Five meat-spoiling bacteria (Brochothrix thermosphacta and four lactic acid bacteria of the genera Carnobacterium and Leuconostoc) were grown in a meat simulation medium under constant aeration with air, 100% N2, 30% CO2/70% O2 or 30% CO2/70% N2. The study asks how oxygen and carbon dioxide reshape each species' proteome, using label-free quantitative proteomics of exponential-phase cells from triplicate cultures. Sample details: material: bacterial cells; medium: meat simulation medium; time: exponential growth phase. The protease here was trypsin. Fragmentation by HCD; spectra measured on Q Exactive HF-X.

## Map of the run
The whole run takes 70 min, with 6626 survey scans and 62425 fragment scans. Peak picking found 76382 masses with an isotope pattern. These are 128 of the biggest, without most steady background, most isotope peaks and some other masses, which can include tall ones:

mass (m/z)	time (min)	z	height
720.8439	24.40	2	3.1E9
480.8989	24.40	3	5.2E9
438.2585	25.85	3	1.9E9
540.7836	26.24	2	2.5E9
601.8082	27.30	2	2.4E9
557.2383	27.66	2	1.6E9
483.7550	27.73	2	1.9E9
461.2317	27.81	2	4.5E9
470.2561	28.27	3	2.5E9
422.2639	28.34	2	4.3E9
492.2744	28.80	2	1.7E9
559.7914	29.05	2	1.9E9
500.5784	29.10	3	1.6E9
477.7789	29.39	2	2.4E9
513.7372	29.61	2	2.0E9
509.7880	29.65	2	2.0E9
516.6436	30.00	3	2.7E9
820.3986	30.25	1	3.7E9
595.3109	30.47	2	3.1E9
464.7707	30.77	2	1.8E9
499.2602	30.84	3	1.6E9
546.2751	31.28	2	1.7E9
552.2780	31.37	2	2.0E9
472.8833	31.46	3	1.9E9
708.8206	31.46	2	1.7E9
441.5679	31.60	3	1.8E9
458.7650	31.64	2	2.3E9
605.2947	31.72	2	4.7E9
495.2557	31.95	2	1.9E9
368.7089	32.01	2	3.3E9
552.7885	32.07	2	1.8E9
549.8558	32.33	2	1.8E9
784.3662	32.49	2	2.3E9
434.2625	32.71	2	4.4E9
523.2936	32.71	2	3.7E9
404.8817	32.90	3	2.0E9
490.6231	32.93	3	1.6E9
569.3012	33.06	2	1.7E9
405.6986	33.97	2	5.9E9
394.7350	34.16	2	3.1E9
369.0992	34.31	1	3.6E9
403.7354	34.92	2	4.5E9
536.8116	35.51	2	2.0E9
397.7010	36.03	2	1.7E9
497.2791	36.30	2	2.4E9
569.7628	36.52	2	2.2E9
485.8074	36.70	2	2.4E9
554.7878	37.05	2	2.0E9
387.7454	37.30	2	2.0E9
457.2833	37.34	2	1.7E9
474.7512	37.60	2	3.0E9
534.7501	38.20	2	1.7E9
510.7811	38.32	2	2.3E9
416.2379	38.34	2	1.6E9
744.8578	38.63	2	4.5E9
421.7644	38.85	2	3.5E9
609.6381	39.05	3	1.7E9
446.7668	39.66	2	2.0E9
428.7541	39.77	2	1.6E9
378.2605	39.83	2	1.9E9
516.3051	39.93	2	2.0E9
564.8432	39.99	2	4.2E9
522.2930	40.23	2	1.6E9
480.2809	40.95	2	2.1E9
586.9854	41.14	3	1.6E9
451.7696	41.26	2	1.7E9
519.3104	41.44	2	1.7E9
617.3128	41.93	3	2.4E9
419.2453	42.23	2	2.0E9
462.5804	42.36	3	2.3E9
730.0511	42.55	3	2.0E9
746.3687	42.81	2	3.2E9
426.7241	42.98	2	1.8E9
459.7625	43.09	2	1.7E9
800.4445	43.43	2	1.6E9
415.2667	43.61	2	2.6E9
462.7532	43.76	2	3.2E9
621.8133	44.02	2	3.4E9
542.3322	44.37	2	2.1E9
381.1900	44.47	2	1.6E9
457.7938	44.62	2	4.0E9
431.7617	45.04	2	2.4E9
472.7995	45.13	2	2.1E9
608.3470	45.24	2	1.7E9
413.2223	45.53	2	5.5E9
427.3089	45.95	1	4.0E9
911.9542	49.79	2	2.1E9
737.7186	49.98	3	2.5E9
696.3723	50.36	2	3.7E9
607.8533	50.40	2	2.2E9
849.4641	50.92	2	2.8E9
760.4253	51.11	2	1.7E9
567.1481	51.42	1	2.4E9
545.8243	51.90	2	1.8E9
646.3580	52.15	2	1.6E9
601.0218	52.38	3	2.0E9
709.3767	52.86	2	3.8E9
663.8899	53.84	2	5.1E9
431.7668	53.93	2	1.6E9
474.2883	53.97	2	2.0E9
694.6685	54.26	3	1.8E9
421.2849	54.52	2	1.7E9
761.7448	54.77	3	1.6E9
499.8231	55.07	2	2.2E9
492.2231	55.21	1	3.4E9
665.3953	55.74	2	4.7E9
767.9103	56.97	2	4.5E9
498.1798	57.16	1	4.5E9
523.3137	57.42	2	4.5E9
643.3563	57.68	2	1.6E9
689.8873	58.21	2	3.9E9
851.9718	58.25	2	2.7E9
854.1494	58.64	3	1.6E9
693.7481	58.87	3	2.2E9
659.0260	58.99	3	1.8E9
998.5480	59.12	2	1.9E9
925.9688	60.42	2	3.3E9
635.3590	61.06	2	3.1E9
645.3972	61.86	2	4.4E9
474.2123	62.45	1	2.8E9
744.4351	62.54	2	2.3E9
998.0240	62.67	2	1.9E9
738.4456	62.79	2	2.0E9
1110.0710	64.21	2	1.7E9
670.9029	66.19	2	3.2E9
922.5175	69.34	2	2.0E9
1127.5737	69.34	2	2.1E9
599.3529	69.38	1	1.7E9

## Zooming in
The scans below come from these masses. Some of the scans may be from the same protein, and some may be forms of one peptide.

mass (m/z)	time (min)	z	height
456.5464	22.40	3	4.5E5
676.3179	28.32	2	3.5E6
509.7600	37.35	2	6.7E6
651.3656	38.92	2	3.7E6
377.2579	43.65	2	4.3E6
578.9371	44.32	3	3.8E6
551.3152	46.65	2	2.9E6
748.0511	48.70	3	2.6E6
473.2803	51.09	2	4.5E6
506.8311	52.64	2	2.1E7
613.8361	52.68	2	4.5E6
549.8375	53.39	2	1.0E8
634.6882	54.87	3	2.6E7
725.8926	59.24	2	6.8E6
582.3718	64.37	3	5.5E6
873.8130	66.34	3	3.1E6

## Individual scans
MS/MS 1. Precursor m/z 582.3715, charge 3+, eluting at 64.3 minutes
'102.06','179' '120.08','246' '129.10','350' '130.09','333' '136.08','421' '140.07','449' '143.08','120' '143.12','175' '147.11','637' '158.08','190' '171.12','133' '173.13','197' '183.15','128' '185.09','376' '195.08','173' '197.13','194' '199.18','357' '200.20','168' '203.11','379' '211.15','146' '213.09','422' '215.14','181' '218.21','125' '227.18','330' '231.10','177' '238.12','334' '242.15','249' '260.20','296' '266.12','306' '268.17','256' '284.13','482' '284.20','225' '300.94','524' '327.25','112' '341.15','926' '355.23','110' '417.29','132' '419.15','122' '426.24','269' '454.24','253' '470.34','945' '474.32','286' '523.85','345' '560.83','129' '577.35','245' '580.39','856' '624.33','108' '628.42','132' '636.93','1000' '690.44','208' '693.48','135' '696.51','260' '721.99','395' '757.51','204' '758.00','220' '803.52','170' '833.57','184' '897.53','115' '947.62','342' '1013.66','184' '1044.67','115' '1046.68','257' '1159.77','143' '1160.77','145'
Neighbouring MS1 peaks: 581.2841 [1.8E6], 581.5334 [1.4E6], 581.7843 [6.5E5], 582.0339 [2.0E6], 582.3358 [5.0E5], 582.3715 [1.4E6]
First choice: ETAGLILVNHLLPLIK as its M+1 isotope [near certain, 99%]
Identified fragments:
mz,ion
102.06,a1
129.10,y1-H2O
130.09,y1-NH3
143.12,int(GL-CO)
147.11,y1
171.12,int(GL)
183.15,int(LP-CO)
199.18,int(LI-CO)
203.11,a2
211.15,int(LP)
213.09,b2-H2O
227.18,int(LI)
231.10,b2
242.15,int(AGL)
260.20,y2
284.13,b3-H2O
284.20,int(GLI)
341.15,b4-H2O
417.29,y7++
454.24,b5-H2O
470.34,y4
474.32,y8++
523.85,y9++
580.39,y10++
628.42,y11-NH3++
636.93,y11++
693.48,y12++
696.51,y6
721.99,y13++
757.51,y14++
758.00,y14++ isotope
833.57,y7
947.62,y8
1046.68,y9
1159.77,y10
1160.77,y10 isotope

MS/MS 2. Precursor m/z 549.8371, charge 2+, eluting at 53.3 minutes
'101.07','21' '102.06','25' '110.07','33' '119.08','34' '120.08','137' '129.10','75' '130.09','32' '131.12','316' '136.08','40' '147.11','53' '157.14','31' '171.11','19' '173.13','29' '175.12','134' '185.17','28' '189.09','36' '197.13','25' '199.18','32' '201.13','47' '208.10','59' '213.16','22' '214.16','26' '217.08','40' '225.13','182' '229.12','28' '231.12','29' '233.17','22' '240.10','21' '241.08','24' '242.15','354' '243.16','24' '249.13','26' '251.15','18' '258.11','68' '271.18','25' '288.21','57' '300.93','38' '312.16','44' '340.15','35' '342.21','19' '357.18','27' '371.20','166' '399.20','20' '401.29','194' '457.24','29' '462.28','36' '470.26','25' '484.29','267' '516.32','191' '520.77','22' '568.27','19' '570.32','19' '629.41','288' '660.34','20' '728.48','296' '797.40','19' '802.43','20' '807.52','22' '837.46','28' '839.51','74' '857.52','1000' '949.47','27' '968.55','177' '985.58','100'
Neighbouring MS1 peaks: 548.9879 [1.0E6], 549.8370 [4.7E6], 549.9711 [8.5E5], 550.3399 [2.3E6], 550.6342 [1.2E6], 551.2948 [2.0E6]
First choice: IQEVLDIIR [near certain, 99%]
Identified fragments:
mz,ion
101.07,immonium Q
102.06,immonium E
175.12,y1
185.17,int(VL-CO)
201.13,int(EV-CO)
213.16,int(VL)
214.16,a2
225.13,b2-NH3
229.12,int(EV)
240.10,int(QE-H2O)
242.15,b2
258.11,int(QE)
271.18,y2-NH3
288.21,y2
342.21,int(EVL)
357.18,int(QEV)
371.20,b3
401.29,y3
457.24,int(EVLD)
470.26,b4
484.29,y8-H2O++
516.32,y4
629.41,y5
728.48,y6
839.51,y7-H2O
857.52,y7
968.55,y8-NH3
985.58,y8

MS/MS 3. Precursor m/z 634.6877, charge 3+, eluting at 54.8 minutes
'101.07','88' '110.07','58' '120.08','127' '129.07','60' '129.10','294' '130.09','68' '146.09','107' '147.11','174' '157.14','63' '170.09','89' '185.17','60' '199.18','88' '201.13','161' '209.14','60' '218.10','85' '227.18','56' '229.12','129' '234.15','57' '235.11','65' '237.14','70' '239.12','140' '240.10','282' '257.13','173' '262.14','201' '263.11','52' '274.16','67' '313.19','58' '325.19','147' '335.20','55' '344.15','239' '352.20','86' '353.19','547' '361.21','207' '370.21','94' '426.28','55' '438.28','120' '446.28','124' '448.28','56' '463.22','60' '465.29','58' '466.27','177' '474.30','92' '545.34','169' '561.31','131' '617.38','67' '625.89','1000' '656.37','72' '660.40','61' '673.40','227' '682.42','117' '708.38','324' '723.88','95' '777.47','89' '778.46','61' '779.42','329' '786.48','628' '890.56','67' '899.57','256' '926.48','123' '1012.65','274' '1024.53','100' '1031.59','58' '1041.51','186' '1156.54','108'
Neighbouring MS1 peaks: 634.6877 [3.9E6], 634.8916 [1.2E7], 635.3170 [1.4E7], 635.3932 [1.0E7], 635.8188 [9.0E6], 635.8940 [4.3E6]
First choice: unidentified

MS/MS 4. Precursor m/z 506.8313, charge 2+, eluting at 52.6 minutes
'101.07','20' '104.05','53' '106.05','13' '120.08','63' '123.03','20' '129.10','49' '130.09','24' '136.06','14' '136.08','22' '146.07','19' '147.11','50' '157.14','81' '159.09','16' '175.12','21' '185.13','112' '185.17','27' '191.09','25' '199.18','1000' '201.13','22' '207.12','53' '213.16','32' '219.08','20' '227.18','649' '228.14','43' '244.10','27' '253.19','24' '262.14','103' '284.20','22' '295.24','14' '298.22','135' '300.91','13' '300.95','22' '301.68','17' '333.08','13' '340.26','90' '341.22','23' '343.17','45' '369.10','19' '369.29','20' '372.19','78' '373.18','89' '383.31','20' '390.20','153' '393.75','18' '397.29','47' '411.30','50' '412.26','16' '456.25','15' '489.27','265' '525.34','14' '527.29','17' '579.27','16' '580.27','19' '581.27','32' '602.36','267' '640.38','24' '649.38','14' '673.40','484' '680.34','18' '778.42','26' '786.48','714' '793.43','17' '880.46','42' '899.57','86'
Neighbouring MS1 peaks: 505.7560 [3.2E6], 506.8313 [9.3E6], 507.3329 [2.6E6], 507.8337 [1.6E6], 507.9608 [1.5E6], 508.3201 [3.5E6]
First choice: LLLAIVQDK [likely, 75%]; or LILAIVQDK [long shot, 25%]
Identified fragments (top candidate):
mz,ion
101.07,immonium Q
129.10,y1-H2O
130.09,y1-NH3
147.11,y1
157.14,int(LA-CO)
185.13,int(LA)
185.17,int(IV-CO)
199.18,a2
213.16,int(IV)
227.18,b2
228.14,int(VQ)
244.10,int(QD)
262.14,y2
284.20,int(AIV)
298.22,int(LLA)
301.68,y5++
340.26,b3
341.22,int(IVQ)
343.17,int(VQD)
372.19,y3-H2O
373.18,y3-NH3
383.31,a4
390.20,y3
393.75,y7++
397.29,int(LAIV)
411.30,b4
412.26,int(AIVQ)
456.25,int(IVQD)
489.27,y4
602.36,y5
673.40,y6
786.48,y7
899.57,y8

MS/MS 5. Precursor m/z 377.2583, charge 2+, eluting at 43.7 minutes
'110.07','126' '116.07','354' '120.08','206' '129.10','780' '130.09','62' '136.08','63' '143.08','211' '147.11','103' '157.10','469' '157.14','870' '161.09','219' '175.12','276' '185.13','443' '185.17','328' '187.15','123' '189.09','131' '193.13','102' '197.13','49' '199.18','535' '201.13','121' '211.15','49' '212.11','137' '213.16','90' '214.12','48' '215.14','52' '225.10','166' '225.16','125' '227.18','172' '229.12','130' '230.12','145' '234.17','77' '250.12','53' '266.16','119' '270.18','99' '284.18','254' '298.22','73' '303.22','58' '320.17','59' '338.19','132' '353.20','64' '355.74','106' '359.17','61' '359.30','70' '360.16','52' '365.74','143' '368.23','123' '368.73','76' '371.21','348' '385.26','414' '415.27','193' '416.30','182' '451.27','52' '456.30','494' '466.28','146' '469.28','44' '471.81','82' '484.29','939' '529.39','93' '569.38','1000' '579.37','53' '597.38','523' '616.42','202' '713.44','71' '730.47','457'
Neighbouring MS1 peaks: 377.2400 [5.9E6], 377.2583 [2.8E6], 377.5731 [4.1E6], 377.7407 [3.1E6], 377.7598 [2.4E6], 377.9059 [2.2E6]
First choice: ALLAPIR [very likely, 90%]
Identified fragments:
mz,ion
157.14,a2
175.12,y1
185.13,b2
298.22,b3
368.23,y3-NH3
385.26,y3
456.30,y4
569.38,y5
Apparently also in the isolation window: STLVNSILKR, charge 3, m/z 377.57; its peaks: b2 189.09, y2 303.22, y3 416.30, y4 529.39, y5 616.42, y6 730.47

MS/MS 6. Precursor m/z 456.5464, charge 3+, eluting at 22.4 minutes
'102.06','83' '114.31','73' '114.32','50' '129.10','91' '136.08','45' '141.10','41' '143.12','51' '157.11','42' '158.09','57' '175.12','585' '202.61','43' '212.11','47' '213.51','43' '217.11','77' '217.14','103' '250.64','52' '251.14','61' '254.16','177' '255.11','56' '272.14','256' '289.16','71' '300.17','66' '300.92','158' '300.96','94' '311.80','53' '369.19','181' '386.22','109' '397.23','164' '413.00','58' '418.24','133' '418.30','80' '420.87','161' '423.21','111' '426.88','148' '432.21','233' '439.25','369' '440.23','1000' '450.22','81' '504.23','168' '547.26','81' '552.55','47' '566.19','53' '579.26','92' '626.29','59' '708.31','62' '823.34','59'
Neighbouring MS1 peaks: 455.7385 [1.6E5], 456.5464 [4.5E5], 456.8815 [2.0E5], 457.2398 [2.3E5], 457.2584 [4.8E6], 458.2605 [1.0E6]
First choice: RM(ox)QLDEEM(ox)QR [near certain, 99%]
Identified fragments:
mz,ion
102.06,immonium E
157.11,y1-H2O
158.09,y1-NH3
175.12,y1
386.22,y3-CH4SO
432.21,b3
450.22,y3
579.26,y4
708.31,y5
823.34,y6

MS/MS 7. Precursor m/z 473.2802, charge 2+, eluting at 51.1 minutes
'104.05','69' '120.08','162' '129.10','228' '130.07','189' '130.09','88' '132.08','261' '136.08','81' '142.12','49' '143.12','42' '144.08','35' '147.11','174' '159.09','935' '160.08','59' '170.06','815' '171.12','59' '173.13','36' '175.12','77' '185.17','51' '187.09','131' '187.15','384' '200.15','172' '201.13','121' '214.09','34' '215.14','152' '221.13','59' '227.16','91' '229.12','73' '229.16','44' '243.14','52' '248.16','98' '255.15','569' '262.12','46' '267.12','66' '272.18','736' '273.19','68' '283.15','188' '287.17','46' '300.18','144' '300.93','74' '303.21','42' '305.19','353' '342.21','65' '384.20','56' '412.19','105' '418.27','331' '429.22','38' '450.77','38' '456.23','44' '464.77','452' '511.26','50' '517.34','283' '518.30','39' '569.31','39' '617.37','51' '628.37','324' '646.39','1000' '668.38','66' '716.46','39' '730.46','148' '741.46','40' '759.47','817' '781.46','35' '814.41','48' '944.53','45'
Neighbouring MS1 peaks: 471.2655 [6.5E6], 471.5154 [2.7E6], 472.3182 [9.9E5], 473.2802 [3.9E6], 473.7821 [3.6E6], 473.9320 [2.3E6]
First choice: WLEVLGTK [near certain, 99%]
Identified fragments:
mz,ion
129.10,y1-H2O
130.09,y1-NH3
143.12,int(LG-CO)
147.11,y1
159.09,immonium W
171.12,int(LG)
201.13,y4-NH3++
229.12,int(EV)
243.14,int(LE)
248.16,y2
272.18,a2
287.17,y3-H2O
300.18,b2
305.19,y3
342.21,int(LEV)
418.27,y4
429.22,b3
464.77,prec-NH3++
517.34,y5
628.37,y6-H2O
646.39,y6
741.46,y7-H2O
759.47,y7
Apparently also in the isolation window: LTFNYLVLHGDK, charge 3, m/z 473.93; its peaks: b2 215.14, y4 456.23, y5 569.31, y6 668.38, y7 781.46, y8 944.53

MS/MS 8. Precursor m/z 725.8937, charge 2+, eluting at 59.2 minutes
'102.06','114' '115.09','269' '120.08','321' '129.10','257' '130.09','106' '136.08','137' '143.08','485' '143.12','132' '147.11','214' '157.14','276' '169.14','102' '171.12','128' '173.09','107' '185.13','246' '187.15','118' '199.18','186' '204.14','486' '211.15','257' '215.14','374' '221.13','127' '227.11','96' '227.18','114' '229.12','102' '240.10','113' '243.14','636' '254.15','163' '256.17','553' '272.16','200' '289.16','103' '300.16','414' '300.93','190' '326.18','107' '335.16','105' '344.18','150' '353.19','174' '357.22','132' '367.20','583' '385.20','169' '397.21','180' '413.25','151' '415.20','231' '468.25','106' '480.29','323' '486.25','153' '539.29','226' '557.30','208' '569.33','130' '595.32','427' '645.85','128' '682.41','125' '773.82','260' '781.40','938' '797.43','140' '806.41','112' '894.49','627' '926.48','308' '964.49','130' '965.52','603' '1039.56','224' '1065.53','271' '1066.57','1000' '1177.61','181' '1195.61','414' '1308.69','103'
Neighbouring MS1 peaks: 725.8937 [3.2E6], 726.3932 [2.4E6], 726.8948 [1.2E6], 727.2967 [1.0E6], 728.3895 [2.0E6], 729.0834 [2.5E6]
First choice: AALETAIWDLYGK [near certain, 99%]
Identified fragments:
mz,ion
102.06,immonium E
115.09,a2
129.10,y1-H2O
130.09,y1-NH3
136.08,immonium Y
143.08,b2
147.11,y1
173.09,int(TA)
204.14,y2
215.14,int(LE-CO)
229.12,int(DL)
243.14,int(LE)
256.17,b3
326.18,int(LET-H2O)
344.18,int(LET)
367.20,y3
415.20,int(IWD)
468.25,b5-H2O
480.29,y4
539.29,b6-H2O
557.30,b6
595.32,y5
645.85,y11-H2O++
781.40,y6
894.49,y7
965.52,y8
1066.57,y9
1177.61,y10-H2O
1195.61,y10
1308.69,y11
Apparently also in the isolation window: ALDLLEDLGLSHR, charge 2, m/z 726.41; its peaks: b2 185.13, b3 300.16, b4 413.25, y6 682.41, y7 797.43, y8 926.48

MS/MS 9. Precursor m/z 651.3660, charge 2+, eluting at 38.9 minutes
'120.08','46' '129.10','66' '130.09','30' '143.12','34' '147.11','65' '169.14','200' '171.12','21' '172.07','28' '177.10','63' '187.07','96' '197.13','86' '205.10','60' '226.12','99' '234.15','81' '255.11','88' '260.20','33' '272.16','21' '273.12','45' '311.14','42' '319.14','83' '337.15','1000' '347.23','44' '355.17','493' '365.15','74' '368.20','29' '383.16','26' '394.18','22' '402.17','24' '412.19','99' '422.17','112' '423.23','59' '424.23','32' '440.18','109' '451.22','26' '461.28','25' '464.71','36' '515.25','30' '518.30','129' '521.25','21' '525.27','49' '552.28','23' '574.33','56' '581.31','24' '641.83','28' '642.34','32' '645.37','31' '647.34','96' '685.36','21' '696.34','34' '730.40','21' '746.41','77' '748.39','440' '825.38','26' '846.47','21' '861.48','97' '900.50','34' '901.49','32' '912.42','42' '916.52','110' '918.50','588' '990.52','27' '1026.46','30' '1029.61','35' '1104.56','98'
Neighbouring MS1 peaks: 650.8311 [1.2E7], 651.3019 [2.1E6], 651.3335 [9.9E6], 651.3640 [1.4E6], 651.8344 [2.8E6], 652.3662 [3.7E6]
First choice: NGTIGITAPSSGVK [very likely, 90%]
Identified fragments:
mz,ion
129.10,y1-H2O
130.09,y1-NH3
147.11,y1
172.07,b2
255.11,b3-H2O
273.12,b3
368.20,b4-H2O
574.33,y6
645.37,y7
746.41,y8
916.52,y10
1029.61,y11
Apparently also in the isolation window: GFANSEDTAFSR, charge 2, m/z 651.30; its peaks: b2 205.10, y5 581.31, y6 696.34, y7 825.38, y8 912.42, y9 1026.46

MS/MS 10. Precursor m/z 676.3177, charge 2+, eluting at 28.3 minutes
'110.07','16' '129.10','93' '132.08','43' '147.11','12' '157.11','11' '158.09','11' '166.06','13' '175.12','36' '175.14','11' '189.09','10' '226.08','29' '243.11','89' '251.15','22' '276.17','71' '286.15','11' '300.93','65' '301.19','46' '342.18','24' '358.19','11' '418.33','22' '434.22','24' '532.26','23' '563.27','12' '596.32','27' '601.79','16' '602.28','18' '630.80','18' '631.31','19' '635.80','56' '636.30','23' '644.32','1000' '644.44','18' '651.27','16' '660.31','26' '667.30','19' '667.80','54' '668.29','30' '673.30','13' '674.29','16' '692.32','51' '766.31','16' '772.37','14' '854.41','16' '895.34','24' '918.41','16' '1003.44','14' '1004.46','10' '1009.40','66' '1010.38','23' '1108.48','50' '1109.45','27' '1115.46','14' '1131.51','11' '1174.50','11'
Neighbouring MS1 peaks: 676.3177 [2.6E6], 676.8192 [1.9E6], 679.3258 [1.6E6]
Relative to scan 6, this peptide measures about 16.00 Da lighter. Shared peaks include scan 6's y1. Moved by the same mass: that scan's y3 to 434.22, y4 to 563.27, y5 to 692.32.
First choice: RM(ox)QLDEEMQR [very likely, 90%]
Identified fragments:
mz,ion
157.11,y1-H2O
158.09,y1-NH3
175.12,y1
286.15,y2-NH3
434.22,y3
563.27,y4
644.32,prec-CH4SO++
660.31,b5
667.30,prec-H2O++
667.80,prec-NH3++
674.29,y5-H2O
692.32,y5
854.41,b7-CH4SO
918.41,b7

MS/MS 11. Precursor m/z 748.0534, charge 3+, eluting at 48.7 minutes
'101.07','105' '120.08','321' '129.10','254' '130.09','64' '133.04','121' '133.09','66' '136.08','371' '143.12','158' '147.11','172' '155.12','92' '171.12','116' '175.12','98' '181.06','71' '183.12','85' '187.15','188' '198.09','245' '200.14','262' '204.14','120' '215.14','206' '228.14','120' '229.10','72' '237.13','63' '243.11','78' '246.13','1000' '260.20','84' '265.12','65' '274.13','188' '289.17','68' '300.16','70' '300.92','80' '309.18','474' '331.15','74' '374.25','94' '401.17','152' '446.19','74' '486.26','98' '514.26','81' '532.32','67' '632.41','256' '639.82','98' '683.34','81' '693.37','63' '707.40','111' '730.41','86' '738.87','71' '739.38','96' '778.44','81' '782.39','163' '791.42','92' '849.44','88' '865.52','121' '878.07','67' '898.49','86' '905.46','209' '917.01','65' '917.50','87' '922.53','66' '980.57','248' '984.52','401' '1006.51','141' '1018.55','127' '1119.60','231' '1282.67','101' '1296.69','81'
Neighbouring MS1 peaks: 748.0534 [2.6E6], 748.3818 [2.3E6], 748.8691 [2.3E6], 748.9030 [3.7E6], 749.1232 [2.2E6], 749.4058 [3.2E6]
First choice: C(cam)LGDVQLAHQLGSC(cam)QSINLK as its M+1 isotope [very likely, 90%]
Identified fragments:
mz,ion
101.07,immonium Q
129.10,y1-H2O
130.09,y1-NH3
133.04,a1
147.11,y1
246.13,a2
260.20,y2
274.13,b2
331.15,b3
374.25,y3
898.49,y16++
984.52,y18++
1006.51,y9
1119.60,y10

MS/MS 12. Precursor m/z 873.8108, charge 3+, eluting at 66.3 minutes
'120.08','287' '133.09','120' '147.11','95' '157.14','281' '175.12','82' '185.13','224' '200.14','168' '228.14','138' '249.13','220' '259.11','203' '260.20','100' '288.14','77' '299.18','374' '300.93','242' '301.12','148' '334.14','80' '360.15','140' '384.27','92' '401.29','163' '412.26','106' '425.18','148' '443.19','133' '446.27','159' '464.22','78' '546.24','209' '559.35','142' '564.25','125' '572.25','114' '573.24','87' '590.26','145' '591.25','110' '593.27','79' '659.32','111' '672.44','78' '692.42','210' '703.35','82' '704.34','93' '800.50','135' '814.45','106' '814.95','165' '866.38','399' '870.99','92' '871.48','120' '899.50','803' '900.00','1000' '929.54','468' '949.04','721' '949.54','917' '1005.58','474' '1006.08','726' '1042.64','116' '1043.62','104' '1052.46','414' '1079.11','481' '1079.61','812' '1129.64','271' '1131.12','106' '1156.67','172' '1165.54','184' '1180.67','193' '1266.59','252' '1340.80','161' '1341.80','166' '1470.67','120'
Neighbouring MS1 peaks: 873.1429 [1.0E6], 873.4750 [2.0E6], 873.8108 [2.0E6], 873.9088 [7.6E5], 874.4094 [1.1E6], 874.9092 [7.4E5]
First choice: SGNTTFIVGIEDERIQEVLDIIR as its M+2 isotope [very likely, 90%]
Identified fragments:
mz,ion
120.08,immonium F
175.12,y1
259.11,b3
360.15,b4
384.27,y3-NH3
401.29,y3
443.19,b5-H2O
464.22,int(NTTF)
590.26,b6-H2O
591.25,b6-NH3
692.42,y11++
703.35,b7-H2O
704.34,b7-NH3
814.45,y13++
814.95,y13++ isotope
870.99,y14++
871.48,y14++ isotope
899.50,y15++
900.00,y15++ isotope
949.04,y16++
949.54,y16++ isotope
1005.58,y17++
1006.08,y17++ isotope
1079.11,y18++
1079.61,y18++ isotope
1129.64,y19++

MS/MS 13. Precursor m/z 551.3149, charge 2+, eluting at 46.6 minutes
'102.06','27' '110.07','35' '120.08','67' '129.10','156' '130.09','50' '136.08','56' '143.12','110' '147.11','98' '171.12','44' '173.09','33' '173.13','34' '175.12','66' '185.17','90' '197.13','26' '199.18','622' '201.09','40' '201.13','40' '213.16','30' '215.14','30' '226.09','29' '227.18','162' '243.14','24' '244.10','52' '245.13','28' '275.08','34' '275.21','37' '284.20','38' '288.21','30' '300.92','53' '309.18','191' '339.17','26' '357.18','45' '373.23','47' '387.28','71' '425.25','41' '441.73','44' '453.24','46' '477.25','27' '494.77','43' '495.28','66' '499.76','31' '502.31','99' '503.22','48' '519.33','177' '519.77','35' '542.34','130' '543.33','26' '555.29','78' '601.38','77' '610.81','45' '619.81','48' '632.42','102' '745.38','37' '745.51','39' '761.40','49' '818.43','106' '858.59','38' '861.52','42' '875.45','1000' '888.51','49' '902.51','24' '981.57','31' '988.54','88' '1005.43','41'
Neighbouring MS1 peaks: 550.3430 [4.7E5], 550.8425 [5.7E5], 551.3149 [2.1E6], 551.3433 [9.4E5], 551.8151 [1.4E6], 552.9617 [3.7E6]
First choice: LLGGC(cam)VDVIR [near certain, 99%]
Identified fragments:
mz,ion
143.12,int(LG-CO)
171.12,int(LG)
175.12,y1
185.17,int(VI-CO)
199.18,a2
213.16,int(VI)
227.18,b2
275.08,int(GGC(cam))
284.20,b3
288.21,y2
387.28,y3
494.77,y9++
502.31,y4
601.38,y5
761.40,y6
818.43,y7
875.45,y8
988.54,y9

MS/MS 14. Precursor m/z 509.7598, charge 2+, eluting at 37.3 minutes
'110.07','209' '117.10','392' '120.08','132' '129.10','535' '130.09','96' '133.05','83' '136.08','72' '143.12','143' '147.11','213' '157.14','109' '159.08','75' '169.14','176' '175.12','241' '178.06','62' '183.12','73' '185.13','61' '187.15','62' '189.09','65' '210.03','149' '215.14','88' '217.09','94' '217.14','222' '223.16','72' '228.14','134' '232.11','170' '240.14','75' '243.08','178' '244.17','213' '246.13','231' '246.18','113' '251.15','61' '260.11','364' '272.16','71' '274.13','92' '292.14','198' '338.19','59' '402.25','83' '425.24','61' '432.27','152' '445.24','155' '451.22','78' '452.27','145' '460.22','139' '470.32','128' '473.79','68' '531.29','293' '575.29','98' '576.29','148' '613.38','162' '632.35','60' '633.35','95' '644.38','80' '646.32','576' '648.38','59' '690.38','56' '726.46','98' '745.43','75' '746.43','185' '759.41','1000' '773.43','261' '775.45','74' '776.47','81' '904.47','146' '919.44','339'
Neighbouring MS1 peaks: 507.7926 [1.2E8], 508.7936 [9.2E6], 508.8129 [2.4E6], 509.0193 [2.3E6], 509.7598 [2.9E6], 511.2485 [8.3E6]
First choice: VC(cam)LDENIR [near certain, 99%]
Identified fragments:
mz,ion
133.05,immonium C(cam)
175.12,y1
232.11,a2
260.11,b2
402.25,y3
451.22,y7-H2O++
460.22,y7++
531.29,y4
646.32,y5
759.41,y6
919.44,y7

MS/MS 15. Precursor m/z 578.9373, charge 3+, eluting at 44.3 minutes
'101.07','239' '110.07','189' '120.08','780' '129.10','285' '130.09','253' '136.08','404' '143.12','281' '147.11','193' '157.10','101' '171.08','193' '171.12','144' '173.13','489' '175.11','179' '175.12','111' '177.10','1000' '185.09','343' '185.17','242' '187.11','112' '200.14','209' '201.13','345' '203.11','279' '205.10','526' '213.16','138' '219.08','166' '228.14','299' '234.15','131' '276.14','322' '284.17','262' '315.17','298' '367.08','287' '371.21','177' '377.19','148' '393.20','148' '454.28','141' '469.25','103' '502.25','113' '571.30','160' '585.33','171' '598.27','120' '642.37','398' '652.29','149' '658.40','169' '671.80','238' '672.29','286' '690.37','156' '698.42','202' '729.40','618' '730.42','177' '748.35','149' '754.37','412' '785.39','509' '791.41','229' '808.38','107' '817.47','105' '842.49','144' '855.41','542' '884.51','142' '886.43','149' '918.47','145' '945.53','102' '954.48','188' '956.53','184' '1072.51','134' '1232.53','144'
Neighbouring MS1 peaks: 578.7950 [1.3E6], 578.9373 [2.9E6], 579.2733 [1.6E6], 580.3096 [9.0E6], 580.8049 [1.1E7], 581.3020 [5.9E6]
First choice: GFAVQC(cam)GETPWMHSK [near certain, 99%]
Identified fragments:
mz,ion
101.07,immonium Q
110.07,immonium H
120.08,immonium F
129.10,y1-H2O
130.09,y1-NH3
147.11,y1
177.10,a2
205.10,b2
234.15,y2
276.14,b3
371.21,y3
393.20,y6++
502.25,y4
671.80,y11-H2O++
672.29,y11-NH3++
785.39,y6
886.43,y7
1072.51,y9
1232.53,y10

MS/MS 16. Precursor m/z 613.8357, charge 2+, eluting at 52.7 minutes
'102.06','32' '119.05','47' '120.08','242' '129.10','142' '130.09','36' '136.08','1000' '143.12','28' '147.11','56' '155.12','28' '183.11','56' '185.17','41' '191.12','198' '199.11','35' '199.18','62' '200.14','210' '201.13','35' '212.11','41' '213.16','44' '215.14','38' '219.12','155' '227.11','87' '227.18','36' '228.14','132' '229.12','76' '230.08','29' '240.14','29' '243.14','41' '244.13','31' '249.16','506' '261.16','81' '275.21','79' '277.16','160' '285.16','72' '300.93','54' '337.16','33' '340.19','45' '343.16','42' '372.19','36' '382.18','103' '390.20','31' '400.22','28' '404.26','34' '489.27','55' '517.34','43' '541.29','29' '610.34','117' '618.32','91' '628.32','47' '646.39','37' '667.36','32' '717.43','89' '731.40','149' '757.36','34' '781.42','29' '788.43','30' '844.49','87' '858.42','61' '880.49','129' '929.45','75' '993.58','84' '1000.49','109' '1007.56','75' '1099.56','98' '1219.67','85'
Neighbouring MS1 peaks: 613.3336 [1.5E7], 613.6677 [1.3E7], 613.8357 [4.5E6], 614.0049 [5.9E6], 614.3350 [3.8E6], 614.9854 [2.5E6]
First choice: AFYLIEVENK as its M+1 isotope [near certain, 99%]
Identified fragments:
mz,ion
102.06,immonium E
120.08,immonium F
129.10,y1-H2O
130.09,y1-NH3
136.08,immonium Y
147.11,y1
191.12,a2
199.18,int(LI-CO)
201.13,int(EV-CO)
215.14,int(IE-CO)
219.12,b2
227.18,int(LI)
229.12,int(EV)
243.14,int(IE)
244.13,y2-NH3
249.16,int(YL-CO)
261.16,y2
277.16,int(YL)
343.16,int(VEN)
372.19,y3-H2O
390.20,y3
489.27,y4
618.32,y5
731.40,y6
844.49,y7
1007.56,y8

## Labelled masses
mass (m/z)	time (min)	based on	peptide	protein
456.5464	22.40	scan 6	RM(ox)QLDEEM(ox)QR	hslU
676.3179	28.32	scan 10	RM(ox)QLDEEMQR	hslU
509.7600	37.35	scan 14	VC(cam)LDENIR	menC
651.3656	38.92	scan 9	NGTIGITAPSSGVK	LD-carboxypeptidase (A0AAW9JR87)
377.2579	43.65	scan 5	ALLAPIR	menC
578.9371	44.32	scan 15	GFAVQC(cam)GETPWMHSK	LD-carboxypeptidase (A0AAW9JR87)
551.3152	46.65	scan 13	LLGGC(cam)VDVIR	LD-carboxypeptidase (A0AAW9JR87)
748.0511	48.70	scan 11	C(cam)LGDVQLAHQLGSC(cam)QSINLK as its M+1 isotope	menC
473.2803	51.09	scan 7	WLEVLGTK	LD-carboxypeptidase (A0AAW9JR87)
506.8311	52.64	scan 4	LLLAIVQDK (I or L uncertain)	Cyclic-di-AMP receptor (A0AAW9K7J5)
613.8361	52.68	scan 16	AFYLIEVENK as its M+1 isotope	menC
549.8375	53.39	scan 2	IQEVLDIIR	Cyclic-di-AMP receptor (A0AAW9K7J5)
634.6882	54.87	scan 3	unassigned	-
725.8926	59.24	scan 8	AALETAIWDLYGK	menC
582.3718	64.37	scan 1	ETAGLILVNHLLPLIK as its M+1 isotope	menC
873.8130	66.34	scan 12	SGNTTFIVGIEDERIQEVLDIIR as its M+2 isotope	Cyclic-di-AMP receptor (A0AAW9K7J5)

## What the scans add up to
- Scans 1, 5, 8, 11, 14 and 16: 6 peptides of o-succinylbenzoate synthase (menC, A0AAW9K318). These scans cover residues 30-39, 62-77, 89-95, 102-114 and 236-263 of its 371 residues.
- Scans 2, 4 and 12: 3 peptides of Cyclic-di-AMP receptor (RAK27_12025, A0AAW9K7J5). These scans cover residues 3-11 and 39-61 of its 109 residues.
- Scans 7, 9, 13 and 15: 4 peptides of LD-carboxypeptidase (RAK27_05095, A0AAW9JR87). These scans cover residues 10-23, 41-55, 148-155 and 204-213 of its 338 residues.